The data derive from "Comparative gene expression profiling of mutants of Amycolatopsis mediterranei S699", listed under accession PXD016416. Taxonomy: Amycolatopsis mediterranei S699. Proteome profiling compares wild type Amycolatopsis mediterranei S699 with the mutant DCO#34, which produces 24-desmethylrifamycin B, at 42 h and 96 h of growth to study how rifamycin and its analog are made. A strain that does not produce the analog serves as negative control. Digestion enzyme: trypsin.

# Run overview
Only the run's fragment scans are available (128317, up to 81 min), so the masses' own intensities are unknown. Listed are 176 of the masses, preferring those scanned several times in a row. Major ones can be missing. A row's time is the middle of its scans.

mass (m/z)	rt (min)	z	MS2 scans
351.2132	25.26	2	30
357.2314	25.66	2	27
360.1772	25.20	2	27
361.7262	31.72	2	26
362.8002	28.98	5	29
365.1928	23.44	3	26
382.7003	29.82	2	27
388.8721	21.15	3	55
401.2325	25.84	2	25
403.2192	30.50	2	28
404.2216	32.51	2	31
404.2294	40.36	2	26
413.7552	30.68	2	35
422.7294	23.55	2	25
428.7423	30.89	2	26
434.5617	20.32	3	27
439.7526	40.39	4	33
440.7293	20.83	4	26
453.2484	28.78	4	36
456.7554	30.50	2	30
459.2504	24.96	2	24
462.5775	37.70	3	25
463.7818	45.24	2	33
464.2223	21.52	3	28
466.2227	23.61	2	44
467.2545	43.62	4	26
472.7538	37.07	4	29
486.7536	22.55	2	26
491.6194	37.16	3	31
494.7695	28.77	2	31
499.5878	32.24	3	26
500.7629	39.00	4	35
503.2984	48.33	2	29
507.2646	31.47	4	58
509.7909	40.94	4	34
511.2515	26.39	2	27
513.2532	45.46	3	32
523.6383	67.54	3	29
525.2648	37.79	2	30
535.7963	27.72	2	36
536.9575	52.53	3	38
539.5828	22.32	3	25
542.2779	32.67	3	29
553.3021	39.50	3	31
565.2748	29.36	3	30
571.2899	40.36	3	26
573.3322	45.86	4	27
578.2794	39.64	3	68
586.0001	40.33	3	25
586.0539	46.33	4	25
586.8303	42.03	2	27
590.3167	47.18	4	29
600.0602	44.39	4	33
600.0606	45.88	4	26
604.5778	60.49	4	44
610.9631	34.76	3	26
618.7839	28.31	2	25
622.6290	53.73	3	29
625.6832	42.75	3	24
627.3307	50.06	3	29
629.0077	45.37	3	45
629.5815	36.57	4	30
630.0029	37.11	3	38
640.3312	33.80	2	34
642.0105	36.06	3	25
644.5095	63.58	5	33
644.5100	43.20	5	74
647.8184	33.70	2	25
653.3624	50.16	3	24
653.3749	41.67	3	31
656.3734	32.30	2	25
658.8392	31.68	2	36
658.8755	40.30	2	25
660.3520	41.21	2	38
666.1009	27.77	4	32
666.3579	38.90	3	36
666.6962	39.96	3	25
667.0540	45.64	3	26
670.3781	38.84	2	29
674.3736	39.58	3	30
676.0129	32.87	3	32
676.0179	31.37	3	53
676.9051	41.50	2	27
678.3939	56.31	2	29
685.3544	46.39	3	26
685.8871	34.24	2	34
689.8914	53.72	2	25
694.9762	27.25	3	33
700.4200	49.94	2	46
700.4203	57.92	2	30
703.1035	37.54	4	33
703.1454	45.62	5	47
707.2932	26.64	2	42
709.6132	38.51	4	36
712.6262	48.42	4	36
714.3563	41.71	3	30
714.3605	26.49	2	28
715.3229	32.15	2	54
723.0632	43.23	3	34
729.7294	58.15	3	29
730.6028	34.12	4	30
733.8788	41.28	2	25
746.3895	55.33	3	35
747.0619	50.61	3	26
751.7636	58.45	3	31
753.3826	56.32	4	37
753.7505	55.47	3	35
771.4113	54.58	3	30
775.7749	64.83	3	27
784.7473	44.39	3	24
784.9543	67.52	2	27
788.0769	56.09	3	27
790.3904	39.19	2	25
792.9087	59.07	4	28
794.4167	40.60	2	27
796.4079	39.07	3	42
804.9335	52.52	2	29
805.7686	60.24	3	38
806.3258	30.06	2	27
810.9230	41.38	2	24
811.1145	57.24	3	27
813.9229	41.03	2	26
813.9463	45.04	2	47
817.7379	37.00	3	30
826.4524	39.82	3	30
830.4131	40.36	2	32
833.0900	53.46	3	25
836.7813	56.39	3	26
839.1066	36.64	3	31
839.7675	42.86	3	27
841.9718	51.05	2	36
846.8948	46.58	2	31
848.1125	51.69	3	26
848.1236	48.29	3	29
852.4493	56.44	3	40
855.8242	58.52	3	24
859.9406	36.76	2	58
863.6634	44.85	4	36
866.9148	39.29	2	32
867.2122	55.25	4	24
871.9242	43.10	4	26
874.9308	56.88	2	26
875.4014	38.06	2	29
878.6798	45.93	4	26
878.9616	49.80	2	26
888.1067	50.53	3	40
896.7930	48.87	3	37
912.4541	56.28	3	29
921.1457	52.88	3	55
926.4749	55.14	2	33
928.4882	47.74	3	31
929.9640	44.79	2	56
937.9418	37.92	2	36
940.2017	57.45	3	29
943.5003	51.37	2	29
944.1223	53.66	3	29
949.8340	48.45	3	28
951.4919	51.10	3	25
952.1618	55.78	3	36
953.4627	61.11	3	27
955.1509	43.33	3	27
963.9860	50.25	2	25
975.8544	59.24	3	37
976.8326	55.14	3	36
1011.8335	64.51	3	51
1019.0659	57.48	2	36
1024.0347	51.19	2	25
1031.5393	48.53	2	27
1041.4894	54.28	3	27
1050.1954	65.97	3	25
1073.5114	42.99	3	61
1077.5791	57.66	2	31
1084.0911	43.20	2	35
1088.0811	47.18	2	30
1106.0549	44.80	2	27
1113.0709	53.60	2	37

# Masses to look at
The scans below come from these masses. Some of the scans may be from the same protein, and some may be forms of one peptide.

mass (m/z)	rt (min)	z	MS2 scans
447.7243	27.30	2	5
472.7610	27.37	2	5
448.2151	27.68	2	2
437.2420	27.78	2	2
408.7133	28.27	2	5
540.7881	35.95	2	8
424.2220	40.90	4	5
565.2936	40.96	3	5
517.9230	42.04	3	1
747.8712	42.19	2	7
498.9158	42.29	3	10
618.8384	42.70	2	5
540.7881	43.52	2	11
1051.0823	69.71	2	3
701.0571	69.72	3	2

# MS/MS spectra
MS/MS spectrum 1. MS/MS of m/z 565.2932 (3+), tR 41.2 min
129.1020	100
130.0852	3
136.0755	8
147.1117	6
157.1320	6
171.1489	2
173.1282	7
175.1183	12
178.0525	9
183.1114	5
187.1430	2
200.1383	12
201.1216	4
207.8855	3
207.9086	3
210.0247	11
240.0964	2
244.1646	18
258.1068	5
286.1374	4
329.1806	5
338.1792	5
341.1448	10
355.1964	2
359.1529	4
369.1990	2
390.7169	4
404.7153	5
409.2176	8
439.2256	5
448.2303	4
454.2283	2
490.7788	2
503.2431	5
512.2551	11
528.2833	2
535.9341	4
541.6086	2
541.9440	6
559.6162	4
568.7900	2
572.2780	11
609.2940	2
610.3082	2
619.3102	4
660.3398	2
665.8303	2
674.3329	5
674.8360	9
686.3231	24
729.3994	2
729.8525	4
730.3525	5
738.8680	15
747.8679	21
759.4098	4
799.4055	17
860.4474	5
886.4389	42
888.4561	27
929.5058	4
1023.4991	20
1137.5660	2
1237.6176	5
Assignments:
mz,ion
886.4389,y7
686.3231,y5
747.8679,y12^2
1023.4991,y8
799.4055,y6
738.8680,y12-H2O^2
175.1183,y1
200.1383,b2
512.2551,y8^2
572.2780,y4
341.1448,internal EQT-H2O
674.8360,y11-NH3^2
136.0755,Y immonium
409.2176,y3
173.1282,internal SL-CO
503.2431,y8-H2O^2
404.7153,b7^2
329.1806,b3
183.1114,b2-NH3
674.3329,y11-H2O^2
1237.6176,y10
338.1792,y2
439.2256,b4-H2O
258.1068,internal EQ
201.1216,internal SL
559.6162,prec-NH3^3
619.3102,y10^2
448.2303,b8^2
359.1529,internal EQT
240.0964,internal EQ-H2O
610.3082,y10-H2O^2
541.6086,y13^3
568.7900,y9^2
Shortlist:
  AKEQTLHSLNYAYR, 0.99

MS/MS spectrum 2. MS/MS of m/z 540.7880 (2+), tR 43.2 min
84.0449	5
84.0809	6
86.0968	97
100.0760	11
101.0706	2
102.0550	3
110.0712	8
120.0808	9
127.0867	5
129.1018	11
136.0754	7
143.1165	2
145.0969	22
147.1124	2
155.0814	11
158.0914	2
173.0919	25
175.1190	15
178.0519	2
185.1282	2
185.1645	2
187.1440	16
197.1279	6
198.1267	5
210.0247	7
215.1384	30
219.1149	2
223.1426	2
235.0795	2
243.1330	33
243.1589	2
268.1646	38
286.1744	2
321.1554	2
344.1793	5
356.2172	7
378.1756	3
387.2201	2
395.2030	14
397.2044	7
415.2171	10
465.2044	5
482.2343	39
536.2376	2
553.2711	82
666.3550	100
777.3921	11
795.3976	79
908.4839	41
Assignments:
mz,ion
666.3550,y6
86.0968,L/I immonium
553.2711,y5
795.3976,y7
908.4839,y8
482.2343,y4
268.1646,b3-H2O
243.1330,internal LE
215.1384,internal TL
173.0919,b2
145.0969,a2
187.1440,internal TL-CO
175.1190,y1
395.2030,y3
155.0814,b2-H2O
777.3921,y7-H2O
415.2171,b4
397.2044,b4-H2O
356.2172,internal LEL
136.0754,Y immonium
197.1279,internal TL-H2O
344.1793,internal TLE
465.2044,y4-NH3
84.0449,E-H2O immonium
102.0550,E immonium
378.1756,y3-NH3
387.2201,a4
321.1554,y2-NH3
158.0914,y1-NH3
286.1744,b3
185.1282,internal LA
Shortlist:
  ATLELASGYR, 0.99

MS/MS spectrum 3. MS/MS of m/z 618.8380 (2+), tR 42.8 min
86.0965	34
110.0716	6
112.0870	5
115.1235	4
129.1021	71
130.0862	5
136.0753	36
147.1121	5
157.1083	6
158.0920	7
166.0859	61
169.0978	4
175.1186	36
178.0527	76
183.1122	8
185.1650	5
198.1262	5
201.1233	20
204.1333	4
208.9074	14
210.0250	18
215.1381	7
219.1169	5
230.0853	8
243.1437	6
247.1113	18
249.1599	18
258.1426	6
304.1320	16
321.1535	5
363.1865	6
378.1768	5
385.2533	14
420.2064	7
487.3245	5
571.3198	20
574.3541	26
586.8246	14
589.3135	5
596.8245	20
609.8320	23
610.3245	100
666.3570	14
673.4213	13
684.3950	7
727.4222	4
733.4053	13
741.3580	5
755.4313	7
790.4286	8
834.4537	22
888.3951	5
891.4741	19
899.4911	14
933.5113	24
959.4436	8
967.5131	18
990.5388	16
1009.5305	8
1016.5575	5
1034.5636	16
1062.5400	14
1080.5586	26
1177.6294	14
Relative to scan 2, the neutral mass is about 156.10 Da heavier. The peaks in common include scan 2's y1 and y6. Shifted by that mass: scan 2's b4 to 571.3198 (b5 here).
Assignments:
mz,ion
610.3245,prec-NH3^2
136.0753,Y immonium
175.1186,y1
86.0965,L/I immonium
1080.5586,y10
609.8320,prec-H2O^2
571.3198,b5
891.4741,y8-NH3
1034.5636,a10
899.4911,b9
1062.5400,b10
666.3570,y6
1009.5305,y9
755.4313,b7
158.0920,y1-NH3
684.3950,b6
157.1083,y1-H2O
378.1768,y3-NH3
321.1535,y2-NH3
112.0870,R-NH3 immonium
Shortlist:
  RATLELASGYR, 0.99

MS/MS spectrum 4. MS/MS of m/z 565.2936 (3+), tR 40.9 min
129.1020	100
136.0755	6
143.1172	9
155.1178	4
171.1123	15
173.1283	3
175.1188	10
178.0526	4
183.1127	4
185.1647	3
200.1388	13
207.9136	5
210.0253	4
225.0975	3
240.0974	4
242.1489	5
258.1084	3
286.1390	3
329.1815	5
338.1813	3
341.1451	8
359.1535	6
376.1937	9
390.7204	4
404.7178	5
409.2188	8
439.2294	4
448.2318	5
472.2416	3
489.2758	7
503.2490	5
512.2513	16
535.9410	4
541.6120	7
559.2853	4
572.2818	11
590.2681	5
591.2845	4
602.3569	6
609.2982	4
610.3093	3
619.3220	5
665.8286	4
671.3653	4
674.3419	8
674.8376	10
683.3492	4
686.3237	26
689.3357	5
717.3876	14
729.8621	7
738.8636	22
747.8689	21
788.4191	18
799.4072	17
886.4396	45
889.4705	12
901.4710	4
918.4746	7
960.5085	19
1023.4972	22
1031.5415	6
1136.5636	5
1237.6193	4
Same precursor as scan 1 and at about the same time. Shared peaks include that scan's y6, y7, y8, y8^2, y10, y10^2, y12^2 and y13^3.
Assignments:
mz,ion
886.4396,y7
686.3237,y5
738.8636,y12-H2O^2
1023.4972,y8
747.8689,y12^2
799.4072,y6
512.2513,y8^2
200.1388,b2
572.2818,y4
175.1188,y1
674.8376,y11-NH3^2
341.1451,internal EQT-H2O
409.2188,y3
674.3419,y11-H2O^2
541.6120,y13^3
359.1535,internal EQT
136.0755,Y immonium
503.2490,y8-H2O^2
619.3220,y10^2
404.7178,b7^2
448.2318,b8^2
329.1815,b3
559.2853,prec-H2O^3
1237.6193,y10
439.2294,b4-H2O
683.3492,y11^2
183.1127,b2-NH3
240.0974,internal EQ-H2O
671.3653,b6
338.1813,y2
610.3093,y10-H2O^2
472.2416,internal EQTL
225.0975,internal HS
258.1084,internal EQ
Shortlist:
  AKEQTLHSLNYAYR, 0.99
Likely interfering peptide: VAATADLISGGR, 2+, precursor 565.82. Ions: b2 171.1123, b3 242.1489, y4 376.1937, y5 489.2758, y6 602.3569, y7 717.3876, y8 788.4191, y9 889.4705, y10 960.5085, y11 1031.5415

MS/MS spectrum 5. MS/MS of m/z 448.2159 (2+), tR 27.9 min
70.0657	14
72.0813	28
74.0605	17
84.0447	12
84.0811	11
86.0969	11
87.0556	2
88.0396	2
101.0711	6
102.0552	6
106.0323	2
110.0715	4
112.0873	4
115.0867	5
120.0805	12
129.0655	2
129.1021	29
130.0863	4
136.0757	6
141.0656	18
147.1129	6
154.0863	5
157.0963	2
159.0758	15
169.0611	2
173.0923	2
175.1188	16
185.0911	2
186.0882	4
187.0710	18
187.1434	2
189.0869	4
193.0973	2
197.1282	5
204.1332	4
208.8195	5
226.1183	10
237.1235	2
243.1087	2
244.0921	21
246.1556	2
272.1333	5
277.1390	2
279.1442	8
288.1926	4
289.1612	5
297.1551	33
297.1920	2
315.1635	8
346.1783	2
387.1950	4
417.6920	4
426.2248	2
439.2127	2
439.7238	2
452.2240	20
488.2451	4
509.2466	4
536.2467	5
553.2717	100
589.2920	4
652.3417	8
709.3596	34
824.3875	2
Assignments:
mz,ion
553.2717,y4
709.3596,y6
129.1021,internal GV-CO
72.0813,V immonium
244.0921,b3
452.2240,y3
187.0710,b2
74.0605,T immonium
175.1188,y1
159.0758,a2
652.3417,y5
136.0757,Y immonium
272.1333,y2-NH3
536.2467,y4-NH3
289.1612,y2
112.0873,R-NH3 immonium
157.0963,internal GV
169.0611,b2-H2O
346.1783,y6-H2O^2
87.0556,N immonium
277.1390,y4^2
824.3875,y7
439.2127,prec-H2O^2
Shortlist:
  AN(deam)GVTYNR, 0.99

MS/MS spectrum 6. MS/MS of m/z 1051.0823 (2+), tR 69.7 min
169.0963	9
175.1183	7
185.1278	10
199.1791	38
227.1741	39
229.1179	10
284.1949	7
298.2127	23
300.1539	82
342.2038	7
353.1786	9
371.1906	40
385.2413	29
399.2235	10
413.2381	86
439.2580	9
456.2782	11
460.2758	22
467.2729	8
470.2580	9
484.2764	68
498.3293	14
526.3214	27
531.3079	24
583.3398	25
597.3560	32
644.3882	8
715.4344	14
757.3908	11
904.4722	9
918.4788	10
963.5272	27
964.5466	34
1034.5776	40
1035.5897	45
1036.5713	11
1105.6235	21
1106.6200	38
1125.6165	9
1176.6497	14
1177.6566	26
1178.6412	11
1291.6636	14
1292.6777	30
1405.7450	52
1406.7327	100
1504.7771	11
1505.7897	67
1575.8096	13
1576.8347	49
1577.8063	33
Assignments:
mz,ion
413.2381,b4
300.1539,internal LAD
1405.7450,y14
1035.5897,y10 13C
371.1906,internal ADLA
1034.5776,y10
227.1741,b2
199.1791,a2
597.3560,b6
385.2413,a4
526.3214,b5
963.5272,y9
531.3079,y5
298.2127,b3
460.2758,y4
1105.6235,y11
1291.6636,y13
715.4344,y7
1176.6497,y12
1575.8096,y16
1504.7771,y15
399.2235,internal DLAV
644.3882,y6
284.1949,internal LAV
Shortlist:
  ILADLAVNDAAAFTALAELAK, 0.99

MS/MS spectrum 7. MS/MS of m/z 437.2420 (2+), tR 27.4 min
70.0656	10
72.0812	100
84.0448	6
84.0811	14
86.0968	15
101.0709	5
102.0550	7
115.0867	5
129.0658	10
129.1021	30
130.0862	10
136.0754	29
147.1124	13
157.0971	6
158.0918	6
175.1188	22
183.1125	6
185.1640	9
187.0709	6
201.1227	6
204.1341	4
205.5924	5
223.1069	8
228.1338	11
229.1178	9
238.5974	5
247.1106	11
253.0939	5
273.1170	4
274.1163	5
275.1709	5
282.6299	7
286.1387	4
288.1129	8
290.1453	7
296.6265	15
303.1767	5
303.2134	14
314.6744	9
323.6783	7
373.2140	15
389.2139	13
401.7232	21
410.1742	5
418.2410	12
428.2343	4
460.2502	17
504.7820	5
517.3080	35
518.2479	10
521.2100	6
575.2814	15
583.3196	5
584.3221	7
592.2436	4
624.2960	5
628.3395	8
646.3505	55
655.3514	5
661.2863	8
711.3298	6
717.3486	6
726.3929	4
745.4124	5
Assignments:
mz,ion
72.0812,V immonium
646.3505,y5
517.3080,y4
129.1021,y1-H2O
401.7232,y7^2
373.2140,y6^2
303.2134,y2
84.0811,K-NH3 immonium
147.1124,y1
418.2410,y3
228.1338,b3
130.0862,y1-NH3
129.0658,b2
314.6744,y5-H2O^2
229.1178,internal VE
628.3395,y5-H2O
102.0550,E immonium
323.6783,y5^2
157.0971,internal GV
201.1227,internal VE-CO
84.0448,E-H2O immonium
745.4124,y6
101.0709,a2
286.1387,internal GVE
428.2343,prec-H2O^2
Shortlist:
  AGVEVDRK, 0.99

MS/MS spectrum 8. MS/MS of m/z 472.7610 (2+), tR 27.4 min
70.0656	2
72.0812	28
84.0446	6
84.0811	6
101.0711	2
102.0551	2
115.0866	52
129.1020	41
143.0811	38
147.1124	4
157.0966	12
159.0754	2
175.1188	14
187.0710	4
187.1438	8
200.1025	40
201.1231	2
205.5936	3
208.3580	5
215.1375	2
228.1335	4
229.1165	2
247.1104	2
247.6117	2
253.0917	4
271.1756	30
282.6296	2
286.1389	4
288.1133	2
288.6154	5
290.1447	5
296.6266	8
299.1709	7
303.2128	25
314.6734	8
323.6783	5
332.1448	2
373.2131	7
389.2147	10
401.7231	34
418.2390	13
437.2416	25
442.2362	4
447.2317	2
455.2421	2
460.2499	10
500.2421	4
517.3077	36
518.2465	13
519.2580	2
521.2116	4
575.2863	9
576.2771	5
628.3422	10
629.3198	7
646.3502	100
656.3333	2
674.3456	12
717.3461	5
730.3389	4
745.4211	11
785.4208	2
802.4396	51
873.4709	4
Against scan 7, this peptide measures about 71.04 Da heavier. Shared peaks include that scan's y2, y3, y4, y5, y5^2, y6, y6^2 and y7^2. Moved by the same mass: that scan's b2 to 200.1025 (b3 here), b3 to 299.1709 (b4 here).
Assignments:
mz,ion
646.3502,y5
115.0866,a2
802.4396,y7
129.1020,y1-H2O
200.1025,b3
143.0811,b2
517.3077,y4
401.7231,y7^2
271.1756,a4
72.0812,V immonium
303.2128,y2
437.2416,y8^2
418.2390,y3
157.0966,internal GV
745.4211,y6
628.3422,y5-H2O
314.6734,y5-H2O^2
373.2131,y6^2
629.3198,y5-NH3
299.1709,b4
84.0811,K-NH3 immonium
84.0446,E-H2O immonium
323.6783,y5^2
286.1389,internal GVE
500.2421,internal EVDR
147.1124,y1
873.4709,y8
228.1335,internal AGV
229.1165,internal VE
201.1231,internal VE-CO
102.0551,E immonium
Shortlist:
  AAGVEVDRK, 0.99

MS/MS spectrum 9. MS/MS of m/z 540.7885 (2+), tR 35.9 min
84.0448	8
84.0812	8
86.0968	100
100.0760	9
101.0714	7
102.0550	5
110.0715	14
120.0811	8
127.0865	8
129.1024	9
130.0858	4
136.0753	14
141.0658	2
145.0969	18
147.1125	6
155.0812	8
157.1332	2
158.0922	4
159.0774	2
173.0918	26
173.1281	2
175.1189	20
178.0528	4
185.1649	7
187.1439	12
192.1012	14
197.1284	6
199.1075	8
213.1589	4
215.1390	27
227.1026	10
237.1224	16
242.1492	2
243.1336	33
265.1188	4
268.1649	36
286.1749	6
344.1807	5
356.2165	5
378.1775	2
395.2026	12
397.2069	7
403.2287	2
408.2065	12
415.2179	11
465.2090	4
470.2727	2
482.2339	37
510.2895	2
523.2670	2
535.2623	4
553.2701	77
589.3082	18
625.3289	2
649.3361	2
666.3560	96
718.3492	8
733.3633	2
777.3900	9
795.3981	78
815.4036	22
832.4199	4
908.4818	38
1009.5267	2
Same precursor as scan 2, but 7 min earlier. Shared peaks include scan 2's b4, y1, y3, y4, y5, y6, y7 and y8.
Assignments:
mz,ion
86.0968,L/I immonium
666.3560,y6
795.3981,y7
553.2701,y5
908.4818,y8
482.2339,y4
268.1649,b3-H2O
243.1336,internal LE
215.1390,internal TL
173.0918,b2
175.1189,y1
145.0969,a2
136.0753,Y immonium
395.2026,y3
187.1439,internal TL-CO
415.2179,b4
777.3900,y7-H2O
155.0812,b2-H2O
84.0448,E-H2O immonium
397.2069,b4-H2O
197.1284,internal TL-H2O
286.1749,b3
356.2165,internal LEL
344.1807,internal TLE
102.0550,E immonium
158.0922,y1-NH3
465.2090,y4-NH3
535.2623,y5-H2O
1009.5267,y9
378.1775,y3-NH3
141.0658,internal AS-H2O
159.0774,internal AS
510.2895,b5-H2O
Shortlist:
  ATLELASGYR, 0.99

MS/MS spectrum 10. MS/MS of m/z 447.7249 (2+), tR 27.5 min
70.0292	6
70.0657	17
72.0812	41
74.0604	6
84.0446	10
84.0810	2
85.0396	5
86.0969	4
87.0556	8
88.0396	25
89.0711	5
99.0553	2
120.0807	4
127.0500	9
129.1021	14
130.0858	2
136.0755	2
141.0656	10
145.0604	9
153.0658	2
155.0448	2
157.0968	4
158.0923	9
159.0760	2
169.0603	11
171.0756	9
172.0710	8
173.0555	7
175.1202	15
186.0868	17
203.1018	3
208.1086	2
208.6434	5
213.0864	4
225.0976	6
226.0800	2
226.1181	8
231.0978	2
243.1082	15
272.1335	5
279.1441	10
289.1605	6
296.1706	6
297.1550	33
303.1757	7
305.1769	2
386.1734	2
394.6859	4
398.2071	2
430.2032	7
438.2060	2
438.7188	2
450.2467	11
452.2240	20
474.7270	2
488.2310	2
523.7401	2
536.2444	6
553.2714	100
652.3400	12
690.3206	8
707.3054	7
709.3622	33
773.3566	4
Against scan 5, this peptide measures about 0.98 Da lighter. Shared peaks include that scan's y1, y2, y3, y4, y5 and y6. Moved by the same mass: that scan's b2 to 186.0868, b3 to 243.1082.
Assignments:
mz,ion
553.2714,y4
72.0812,V immonium
709.3622,y6
452.2240,y3
186.0868,b2
175.1202,y1
243.1082,b3
129.1021,internal GV-CO
652.3400,y5
169.0603,b2-NH3
158.0923,a2
172.0710,internal NG
87.0556,N immonium
536.2444,y4-NH3
289.1605,y2
225.0976,b3-H2O
74.0604,T immonium
272.1335,y2-NH3
157.0968,internal GV
136.0755,Y immonium
226.0800,b3-NH3
438.7188,prec-H2O^2
Shortlist:
  ANGVTYNR, 0.99

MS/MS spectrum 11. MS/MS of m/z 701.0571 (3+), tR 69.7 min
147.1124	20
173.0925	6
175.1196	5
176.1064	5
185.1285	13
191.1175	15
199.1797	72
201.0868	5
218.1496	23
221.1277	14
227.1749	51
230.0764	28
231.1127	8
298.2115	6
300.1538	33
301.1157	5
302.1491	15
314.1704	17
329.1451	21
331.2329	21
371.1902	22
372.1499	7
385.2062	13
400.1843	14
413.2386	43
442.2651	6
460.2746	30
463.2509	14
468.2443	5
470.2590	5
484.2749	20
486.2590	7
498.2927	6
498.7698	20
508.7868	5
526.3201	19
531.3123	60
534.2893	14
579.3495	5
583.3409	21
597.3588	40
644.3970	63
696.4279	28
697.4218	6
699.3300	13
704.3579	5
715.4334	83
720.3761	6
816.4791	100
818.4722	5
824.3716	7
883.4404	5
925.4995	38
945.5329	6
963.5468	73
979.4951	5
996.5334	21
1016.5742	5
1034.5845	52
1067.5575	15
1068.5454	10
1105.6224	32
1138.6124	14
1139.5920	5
The same neutral mass as scan 6, at another charge and at about the same time. Recurring here: that scan's b6, y4, y5, y6, y7, y9, y10 and y11.
Assignments:
mz,ion
816.4791,y8
715.4334,y7
963.5468,y9
199.1797,a2
644.3970,y6
531.3123,y5
1034.5845,y10
227.1749,b2
413.2386,b4
597.3588,b6
925.4995,b9
300.1538,internal LAD
1105.6224,y11
460.2746,y4
230.0764,internal ND
696.4279,b7
218.1496,y2
371.1902,internal ADLA
996.5334,b10
331.2329,y3
329.1451,internal VND
147.1124,y1
526.3201,b5
314.1704,internal LAE
400.1843,internal AVND
1138.6124,b12
385.2062,internal ALAE
185.1285,internal LA
372.1499,internal NDAA
945.5329,y9-H2O
697.4218,y7-H2O
442.2651,y4-H2O
173.0925,internal TA
298.2115,b3
579.3495,b6-H2O
301.1157,internal NDA
508.7868,y10-H2O^2
201.0868,internal AE
1016.5742,y10-H2O
Shortlist:
  ILADLAVNDAAAFTALAELAK, 0.99

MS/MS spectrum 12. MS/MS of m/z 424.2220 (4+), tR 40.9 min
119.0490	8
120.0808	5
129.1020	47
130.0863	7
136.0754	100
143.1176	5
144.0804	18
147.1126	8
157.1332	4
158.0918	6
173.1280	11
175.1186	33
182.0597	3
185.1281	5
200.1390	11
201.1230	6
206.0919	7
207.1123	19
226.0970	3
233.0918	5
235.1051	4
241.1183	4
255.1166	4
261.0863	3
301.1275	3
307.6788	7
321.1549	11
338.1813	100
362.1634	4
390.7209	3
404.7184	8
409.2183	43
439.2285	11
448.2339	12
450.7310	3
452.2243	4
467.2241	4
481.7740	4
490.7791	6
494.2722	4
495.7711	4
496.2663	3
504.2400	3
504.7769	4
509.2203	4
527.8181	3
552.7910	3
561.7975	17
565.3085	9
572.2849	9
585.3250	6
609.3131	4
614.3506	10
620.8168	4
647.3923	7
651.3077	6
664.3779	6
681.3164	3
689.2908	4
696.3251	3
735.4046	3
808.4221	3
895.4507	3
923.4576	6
The same neutral mass as scan 4, in a different charge state and at about the same time. Shared peaks include scan 4's b2, b7^2, b8^2, y1, y2, y3 and y4.
Assignments:
mz,ion
338.1813,y2
136.0754,Y immonium
409.2183,y3
175.1186,y1
207.1123,internal YA-CO
561.7975,b10^2
448.2339,b8^2
173.1280,internal SL-CO
439.2285,b4-H2O
200.1390,b2
321.1549,y2-NH3
572.2849,y4
404.7184,b7^2
158.0918,y1-NH3
201.1230,internal SL
495.7711,b9-H2O^2
504.7769,b9^2
452.2243,internal HSLN
235.1051,internal YA
552.7910,b10-H2O^2
808.4221,b7
496.2663,b9-NH3^2
Shortlist:
  AKEQTLHSLNYAYR, 0.99

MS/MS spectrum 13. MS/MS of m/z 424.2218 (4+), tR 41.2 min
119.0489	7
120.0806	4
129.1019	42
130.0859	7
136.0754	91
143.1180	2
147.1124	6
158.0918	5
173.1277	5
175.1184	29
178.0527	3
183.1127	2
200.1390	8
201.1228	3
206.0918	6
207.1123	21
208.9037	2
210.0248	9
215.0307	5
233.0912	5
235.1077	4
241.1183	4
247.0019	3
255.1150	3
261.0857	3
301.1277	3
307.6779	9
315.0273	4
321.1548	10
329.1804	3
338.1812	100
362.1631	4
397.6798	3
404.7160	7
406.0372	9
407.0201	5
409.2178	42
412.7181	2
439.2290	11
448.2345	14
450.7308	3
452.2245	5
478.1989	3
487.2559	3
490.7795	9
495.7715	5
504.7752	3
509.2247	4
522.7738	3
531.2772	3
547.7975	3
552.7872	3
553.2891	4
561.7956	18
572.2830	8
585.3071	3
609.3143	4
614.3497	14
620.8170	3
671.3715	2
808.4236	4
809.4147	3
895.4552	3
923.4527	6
The same neutral mass as scan 1, in a different charge state and at about the same time. Shared peaks include that scan's b2, b3, b7^2, b8^2, y1, y2, y3 and y4.
Assignments:
mz,ion
338.1812,y2
136.0754,Y immonium
409.2178,y3
175.1184,y1
207.1123,internal YA-CO
561.7956,b10^2
448.2345,b8^2
439.2290,b4-H2O
321.1548,y2-NH3
572.2830,y4
200.1390,b2
404.7160,b7^2
158.0918,y1-NH3
173.1277,internal SL-CO
495.7715,b9-H2O^2
452.2245,internal HSLN
235.1077,internal YA
808.4236,b7
553.2891,b10-NH3^2
329.1804,b3
895.4552,b8
504.7752,b9^2
201.1228,internal SL
552.7872,b10-H2O^2
183.1127,b2-NH3
671.3715,b6
Shortlist:
  AKEQTLHSLNYAYR, 0.99

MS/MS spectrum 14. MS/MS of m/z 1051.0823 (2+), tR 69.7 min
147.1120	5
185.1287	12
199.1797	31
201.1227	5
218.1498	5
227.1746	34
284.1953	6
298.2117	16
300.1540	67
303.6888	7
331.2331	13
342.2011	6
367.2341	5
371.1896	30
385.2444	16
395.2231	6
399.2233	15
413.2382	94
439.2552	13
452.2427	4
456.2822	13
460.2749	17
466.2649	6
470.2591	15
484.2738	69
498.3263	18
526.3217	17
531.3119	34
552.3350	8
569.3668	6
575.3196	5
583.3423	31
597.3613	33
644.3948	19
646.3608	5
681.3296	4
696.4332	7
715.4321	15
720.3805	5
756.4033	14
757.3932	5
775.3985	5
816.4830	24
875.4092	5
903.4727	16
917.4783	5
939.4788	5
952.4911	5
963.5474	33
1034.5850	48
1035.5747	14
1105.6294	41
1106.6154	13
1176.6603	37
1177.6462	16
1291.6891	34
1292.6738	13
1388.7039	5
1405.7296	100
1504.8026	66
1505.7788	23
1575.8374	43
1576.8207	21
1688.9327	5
The same precursor as scan 6 and at about the same time. The peaks in common include scan 6's y9, y10, y11, y12, y13, y14, y15 and y16.
Assignments:
mz,ion
1405.7296,y14
413.2382,b4
300.1540,internal LAD
1504.8026,y15
1034.5850,y10
1575.8374,y16
1105.6294,y11
1176.6603,y12
227.1746,b2
531.3119,y5
1291.6891,y13
963.5474,y9
597.3613,b6
199.1797,a2
371.1896,internal ADLA
816.4830,y8
644.3948,y6
498.3263,a5
460.2749,y4
526.3217,b5
385.2444,a4
298.2117,b3
715.4321,y7
399.2233,internal DLAV
331.2331,y3
185.1287,internal LA
696.4332,b7
569.3668,a6
395.2231,b4-H2O
284.1953,internal LAV
1388.7039,y14-NH3
218.1498,y2
147.1120,y1
1688.9327,y17
201.1227,y2-NH3
Shortlist:
  ILADLAVNDAAAFTALAELAK, 0.99

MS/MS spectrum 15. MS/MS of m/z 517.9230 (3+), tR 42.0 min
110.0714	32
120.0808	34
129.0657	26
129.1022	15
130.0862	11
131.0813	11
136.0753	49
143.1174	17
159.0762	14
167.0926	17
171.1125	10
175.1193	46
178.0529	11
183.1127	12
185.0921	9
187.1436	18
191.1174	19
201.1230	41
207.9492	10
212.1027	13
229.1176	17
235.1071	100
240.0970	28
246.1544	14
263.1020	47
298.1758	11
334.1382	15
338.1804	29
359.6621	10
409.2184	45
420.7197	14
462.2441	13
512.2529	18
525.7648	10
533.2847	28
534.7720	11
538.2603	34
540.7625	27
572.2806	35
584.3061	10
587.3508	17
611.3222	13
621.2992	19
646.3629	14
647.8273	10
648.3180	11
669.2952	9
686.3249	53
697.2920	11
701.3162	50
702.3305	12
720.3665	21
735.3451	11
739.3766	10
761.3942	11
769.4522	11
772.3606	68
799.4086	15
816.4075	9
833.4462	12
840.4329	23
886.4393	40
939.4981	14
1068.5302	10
Against scan 1, the neutral mass is about 142.11 Da lighter. Shared peaks include that scan's y1, y2, y3, y4, y5, y6 and y7.
Assignments:
mz,ion
686.3249,y5
136.0753,Y immonium
175.1193,y1
409.2184,y3
886.4393,y7
572.2806,y4
110.0714,H immonium
338.1804,y2
240.0970,b2-H2O
540.7625,y8^2
799.4086,y6
735.3451,b6-H2O
647.8273,y10^2
669.2952,y5-NH3
Shortlist:
  EQTLH(cam)SLNYAYR, 0.70

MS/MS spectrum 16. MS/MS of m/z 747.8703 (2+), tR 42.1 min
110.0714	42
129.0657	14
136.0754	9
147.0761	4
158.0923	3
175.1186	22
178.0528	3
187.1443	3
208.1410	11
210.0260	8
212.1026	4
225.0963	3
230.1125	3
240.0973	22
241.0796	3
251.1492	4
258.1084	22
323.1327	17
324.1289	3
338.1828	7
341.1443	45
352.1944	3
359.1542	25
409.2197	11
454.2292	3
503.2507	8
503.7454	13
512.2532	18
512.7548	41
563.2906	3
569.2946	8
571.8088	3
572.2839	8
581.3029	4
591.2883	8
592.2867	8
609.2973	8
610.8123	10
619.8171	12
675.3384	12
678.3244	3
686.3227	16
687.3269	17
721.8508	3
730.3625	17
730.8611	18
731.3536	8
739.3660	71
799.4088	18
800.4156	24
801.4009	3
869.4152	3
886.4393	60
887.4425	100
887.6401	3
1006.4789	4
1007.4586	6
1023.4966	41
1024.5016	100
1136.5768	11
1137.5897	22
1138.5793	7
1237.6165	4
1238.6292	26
Compared with scan 1, the neutral mass is about 199.13 Da lighter. The peaks in common include that scan's y3, y4, y5, y6, y7, y8, y8^2 and y10.
Assignments:
mz,ion
886.4393,y7
341.1443,b3-H2O
110.0714,H immonium
1023.4966,y8
359.1542,b3
258.1084,b2
175.1186,y1
240.0973,b2-H2O
799.4088,y6
512.2532,y8^2
686.3227,y5
503.7454,y8-NH3^2
1136.5768,y9
409.2197,y3
610.8123,y10-NH3^2
136.0754,Y immonium
572.2839,y4
609.2973,b5
591.2883,b5-H2O
503.2507,y8-H2O^2
338.1828,y2
1006.4789,y8-NH3
581.3029,a5
251.1492,internal LH
1237.6165,y10
352.1944,internal TLH
869.4152,y7-NH3
241.0796,b2-NH3
454.2292,b4-H2O
225.0963,internal HS
158.0923,y1-NH3
230.1125,a2
678.3244,b6-H2O
Shortlist:
  EQTLHSLNYAYR, 0.99

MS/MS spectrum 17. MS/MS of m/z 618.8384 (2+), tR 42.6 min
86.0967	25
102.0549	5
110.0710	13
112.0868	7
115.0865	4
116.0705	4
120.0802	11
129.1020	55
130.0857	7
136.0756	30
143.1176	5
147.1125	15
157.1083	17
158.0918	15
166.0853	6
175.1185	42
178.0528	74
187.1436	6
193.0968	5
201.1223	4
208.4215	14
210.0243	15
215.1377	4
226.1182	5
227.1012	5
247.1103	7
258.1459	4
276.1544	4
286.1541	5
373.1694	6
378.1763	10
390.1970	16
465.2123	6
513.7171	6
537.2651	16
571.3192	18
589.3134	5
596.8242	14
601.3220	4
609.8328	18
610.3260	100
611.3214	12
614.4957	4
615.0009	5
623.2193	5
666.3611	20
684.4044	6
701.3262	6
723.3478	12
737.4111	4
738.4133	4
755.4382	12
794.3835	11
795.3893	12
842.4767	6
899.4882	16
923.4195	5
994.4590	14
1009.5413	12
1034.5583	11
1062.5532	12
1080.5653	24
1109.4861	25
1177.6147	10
The same precursor as scan 3 and at about the same time. Shared peaks include that scan's b6, b7, b9, b10, y1, y6, y9 and y10.
Assignments:
mz,ion
610.3260,prec-NH3^2
175.1185,y1
136.0756,Y immonium
86.0967,L/I immonium
1080.5653,y10
666.3611,y6
609.8328,prec-H2O^2
571.3192,b5
157.1083,y1-H2O
899.4882,b9
158.0918,y1-NH3
755.4382,b7
1009.5413,y9
1062.5532,b10
795.3893,y7
1034.5583,a10
378.1763,y3-NH3
112.0868,R-NH3 immonium
187.1436,internal TL-CO
465.2123,y4-NH3
842.4767,b8
684.4044,b6
102.0549,E immonium
215.1377,internal TL
738.4133,b7-NH3
Shortlist:
  RATLELASGYR, 0.99

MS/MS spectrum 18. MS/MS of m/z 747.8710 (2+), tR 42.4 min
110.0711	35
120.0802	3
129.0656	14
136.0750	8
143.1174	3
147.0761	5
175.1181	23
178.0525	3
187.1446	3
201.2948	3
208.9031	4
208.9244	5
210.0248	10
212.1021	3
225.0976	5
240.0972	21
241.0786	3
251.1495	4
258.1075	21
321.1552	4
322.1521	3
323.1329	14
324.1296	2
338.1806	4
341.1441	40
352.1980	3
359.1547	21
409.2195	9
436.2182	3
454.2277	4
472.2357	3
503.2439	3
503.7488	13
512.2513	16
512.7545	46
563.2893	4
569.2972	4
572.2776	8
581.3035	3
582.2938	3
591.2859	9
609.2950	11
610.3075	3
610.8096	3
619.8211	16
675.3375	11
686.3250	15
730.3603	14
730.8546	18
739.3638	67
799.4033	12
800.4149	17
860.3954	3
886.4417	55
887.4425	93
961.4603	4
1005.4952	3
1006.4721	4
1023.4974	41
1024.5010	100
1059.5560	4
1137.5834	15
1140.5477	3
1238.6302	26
The same precursor as scan 16 and at about the same time. The peaks in common include that scan's y2, y3, y4, y5, y6, y7, y8 and y8^2.
Assignments:
mz,ion
739.3638,prec-NH3^2
886.4417,y7
1023.4974,y8
341.1441,b3-H2O
110.0711,H immonium
175.1181,y1
240.0972,b2-H2O
359.1547,b3
258.1075,b2
512.2513,y8^2
686.3250,y5
799.4033,y6
609.2950,b5
591.2859,b5-H2O
409.2195,y3
136.0750,Y immonium
572.2776,y4
225.0976,internal HS
251.1495,internal LH
321.1552,y2-NH3
454.2277,b4-H2O
1006.4721,y8-NH3
338.1806,y2
610.8096,y10-NH3^2
241.0786,b2-NH3
610.3075,y10-H2O^2
352.1980,internal TLH
1005.4952,y8-H2O
581.3035,a5
472.2357,b4
503.2439,y8-H2O^2
Shortlist:
  EQTLHSLNYAYR, 0.99

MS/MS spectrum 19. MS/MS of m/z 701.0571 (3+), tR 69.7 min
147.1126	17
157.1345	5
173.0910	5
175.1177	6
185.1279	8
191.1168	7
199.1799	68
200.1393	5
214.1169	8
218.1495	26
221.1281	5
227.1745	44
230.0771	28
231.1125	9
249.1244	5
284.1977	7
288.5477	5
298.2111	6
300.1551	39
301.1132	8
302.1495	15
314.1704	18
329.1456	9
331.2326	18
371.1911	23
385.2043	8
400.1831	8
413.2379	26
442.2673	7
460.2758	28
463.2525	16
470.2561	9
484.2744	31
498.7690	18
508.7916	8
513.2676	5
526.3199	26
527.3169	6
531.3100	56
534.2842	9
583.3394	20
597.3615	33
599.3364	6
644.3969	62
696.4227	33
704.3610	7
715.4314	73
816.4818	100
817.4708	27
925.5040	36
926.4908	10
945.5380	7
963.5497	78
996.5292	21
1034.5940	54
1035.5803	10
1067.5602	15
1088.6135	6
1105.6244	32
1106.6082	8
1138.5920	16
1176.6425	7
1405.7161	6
Same precursor as scan 11 and at about the same time. Shared peaks include scan 11's y4, y5, y6, y7, y8, y9, y10 and y11.
Assignments:
mz,ion
816.4818,y8
963.5497,y9
715.4314,y7
199.1799,a2
644.3969,y6
531.3100,y5
1034.5940,y10
227.1745,b2
300.1551,internal LAD
925.5040,b9
696.4227,b7
597.3615,b6
1105.6244,y11
460.2758,y4
230.0771,internal ND
413.2379,b4
218.1495,y2
526.3199,b5
371.1911,internal ADLA
996.5292,b10
331.2326,y3
314.1704,internal LAE
147.1126,y1
1138.5920,b12
1067.5602,b11
231.1125,internal FT-H2O
329.1456,internal VND
400.1831,internal AVND
185.1279,internal LA
385.2043,internal ALAE
508.7916,y10-H2O^2
301.1132,internal NDA
214.1169,internal VN
1176.6425,y12
945.5380,y9-H2O
442.2673,y4-H2O
284.1977,internal LAV
1405.7161,y14
298.2111,b3
1088.6135,y11-NH3
200.1393,y2-H2O
157.1345,internal LA-CO
249.1244,internal FT
173.0910,internal TA
221.1281,internal FT-CO
Shortlist:
  ILADLAVNDAAAFTALAELAK, 0.99

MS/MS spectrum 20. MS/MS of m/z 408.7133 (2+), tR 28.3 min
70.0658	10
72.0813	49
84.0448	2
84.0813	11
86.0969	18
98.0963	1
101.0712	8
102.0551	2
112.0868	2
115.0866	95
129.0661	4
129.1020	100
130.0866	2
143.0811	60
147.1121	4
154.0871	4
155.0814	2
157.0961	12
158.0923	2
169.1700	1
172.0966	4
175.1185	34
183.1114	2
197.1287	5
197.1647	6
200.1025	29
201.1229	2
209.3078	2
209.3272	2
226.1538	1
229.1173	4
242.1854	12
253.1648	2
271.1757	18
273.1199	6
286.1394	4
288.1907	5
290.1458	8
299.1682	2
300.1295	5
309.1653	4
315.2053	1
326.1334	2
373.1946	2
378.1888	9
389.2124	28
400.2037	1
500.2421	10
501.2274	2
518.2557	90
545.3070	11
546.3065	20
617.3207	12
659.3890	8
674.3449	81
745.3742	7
Relative to scan 8, the neutral mass is about 128.10 Da lighter. Shared peaks include that scan's b2, b3 and b4. Moved by the same mass: scan 8's y2 to 175.1185 (y1 here), y3 to 290.1458 (y2 here), y4 to 389.2124 (y3 here), y5 to 518.2557 (y4 here), y6 to 617.3207 (y5 here).
Assignments:
mz,ion
129.1020,internal GV-CO
115.0866,a2
518.2557,y4
674.3449,y6
143.0811,b2
72.0813,V immonium
175.1185,y1
200.1025,b3
389.2124,y3
271.1757,a4
157.0961,internal GV
617.3207,y5
500.2421,y4-H2O
101.0712,internal AG-CO
290.1458,y2
273.1199,y2-NH3
229.1173,internal VE
309.1653,y5^2
286.1394,internal GVE
129.0661,internal AG
201.1229,internal VE-CO
373.1946,y7^2
158.0923,y1-NH3
84.0448,E-H2O immonium
299.1682,b4
501.2274,y4-NH3
102.0551,E immonium
112.0868,R-NH3 immonium
400.2037,prec-NH3^2
Shortlist:
  AAGVEVDR, 0.99

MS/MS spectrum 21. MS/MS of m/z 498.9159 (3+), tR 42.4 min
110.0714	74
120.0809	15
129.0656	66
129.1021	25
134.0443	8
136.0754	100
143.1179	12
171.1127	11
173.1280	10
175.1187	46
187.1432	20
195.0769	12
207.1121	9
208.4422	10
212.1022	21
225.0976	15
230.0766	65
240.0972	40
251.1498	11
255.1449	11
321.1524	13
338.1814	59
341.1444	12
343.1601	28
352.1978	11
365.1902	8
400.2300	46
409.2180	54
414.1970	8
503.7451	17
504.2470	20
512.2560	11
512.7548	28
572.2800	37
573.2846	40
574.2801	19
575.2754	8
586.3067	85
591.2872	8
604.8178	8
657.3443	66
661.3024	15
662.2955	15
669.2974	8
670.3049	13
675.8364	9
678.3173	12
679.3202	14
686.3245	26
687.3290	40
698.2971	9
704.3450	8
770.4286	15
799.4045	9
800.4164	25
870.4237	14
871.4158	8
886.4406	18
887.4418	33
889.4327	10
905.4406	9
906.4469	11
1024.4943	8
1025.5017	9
Same neutral mass as scan 16, at another charge and at about the same time. The peaks in common include scan 16's y1, y2, y3, y4, y5, y6, y7 and y8^2.
Assignments:
mz,ion
136.0754,Y immonium
110.0714,H immonium
338.1814,y2
409.2180,y3
175.1187,y1
240.0972,b2-H2O
572.2800,y4
686.3245,y5
504.2470,y8-NH3^2 13C
886.4406,y7
503.7451,y8-NH3^2
321.1524,y2-NH3
678.3173,b6-H2O
341.1444,b3-H2O
352.1978,internal TLH
512.2560,y8^2
799.4045,y6
905.4406,b8-H2O
591.2872,b5-H2O
669.2974,y5-NH3
Shortlist:
  EQTLHSLNYAYR, 0.99

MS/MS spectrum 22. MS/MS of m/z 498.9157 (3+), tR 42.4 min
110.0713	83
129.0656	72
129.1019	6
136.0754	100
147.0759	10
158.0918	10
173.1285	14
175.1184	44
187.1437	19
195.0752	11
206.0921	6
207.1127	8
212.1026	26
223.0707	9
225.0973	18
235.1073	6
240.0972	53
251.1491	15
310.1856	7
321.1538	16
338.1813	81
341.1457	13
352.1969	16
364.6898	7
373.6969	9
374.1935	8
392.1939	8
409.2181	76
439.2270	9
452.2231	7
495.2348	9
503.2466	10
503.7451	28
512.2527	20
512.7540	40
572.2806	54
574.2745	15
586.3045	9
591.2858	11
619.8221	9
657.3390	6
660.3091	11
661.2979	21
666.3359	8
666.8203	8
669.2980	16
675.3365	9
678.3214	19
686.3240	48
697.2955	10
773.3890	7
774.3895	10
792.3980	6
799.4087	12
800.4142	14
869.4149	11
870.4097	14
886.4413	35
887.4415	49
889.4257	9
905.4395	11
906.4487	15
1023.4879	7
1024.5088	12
The same precursor as scan 21 and at about the same time. Recurring here: that scan's y1, y2, y3, y4, y5, y6, y7 and y8^2.
Assignments:
mz,ion
136.0754,Y immonium
110.0713,H immonium
338.1813,y2
409.2181,y3
572.2806,y4
240.0972,b2-H2O
686.3240,y5
175.1184,y1
886.4413,y7
512.2527,y8^2
678.3214,b6-H2O
225.0973,internal HS
669.2980,y5-NH3
352.1969,internal TLH
321.1538,y2-NH3
251.1491,internal LH
341.1457,b3-H2O
799.4087,y6
869.4149,y7-NH3
591.2858,b5-H2O
905.4395,b8-H2O
503.2466,y8-H2O^2
158.0918,y1-NH3
439.2270,internal TLHS
392.1939,y3-NH3
207.1127,internal YA-CO
452.2231,internal HSLN
235.1073,internal YA
Shortlist:
  EQTLHSLNYAYR, 0.99

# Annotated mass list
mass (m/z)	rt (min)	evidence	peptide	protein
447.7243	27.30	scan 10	ANGVTYNR	rplT
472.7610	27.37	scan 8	AAGVEVDRK	rplT
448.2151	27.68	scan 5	AN(deam)GVTYNR	rplT
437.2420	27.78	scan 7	AGVEVDRK	rplT
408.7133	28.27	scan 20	AAGVEVDR	rplT
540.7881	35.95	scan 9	ATLELASGYR	rplT
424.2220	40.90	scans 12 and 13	AKEQTLHSLNYAYR	rplT
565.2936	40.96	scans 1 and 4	AKEQTLHSLNYAYR	rplT
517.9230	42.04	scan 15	EQTLH(cam)SLNYAYR (uncertain)	rplT, if the peptide is right
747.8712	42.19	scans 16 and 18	EQTLHSLNYAYR	rplT
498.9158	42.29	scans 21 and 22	EQTLHSLNYAYR	rplT
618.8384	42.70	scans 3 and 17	RATLELASGYR	rplT
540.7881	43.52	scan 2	ATLELASGYR	rplT
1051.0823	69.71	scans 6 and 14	ILADLAVNDAAAFTALAELAK	rplT
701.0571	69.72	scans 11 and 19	ILADLAVNDAAAFTALAELAK	rplT

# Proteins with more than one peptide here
- Scans 1, 2, 3, 4, 5, 6, 7, 8, 9, 10, 11, 12, 13, 14, 16, 17, 18, 19, 20, 21 and 22: 9 peptides of Large ribosomal subunit protein bL20 (rplT, A0A9R0UBF7). These scans cover residues 15-25, 35-48, 71-78 and 85-114 of its 125 residues. Scan 15 may belong here too.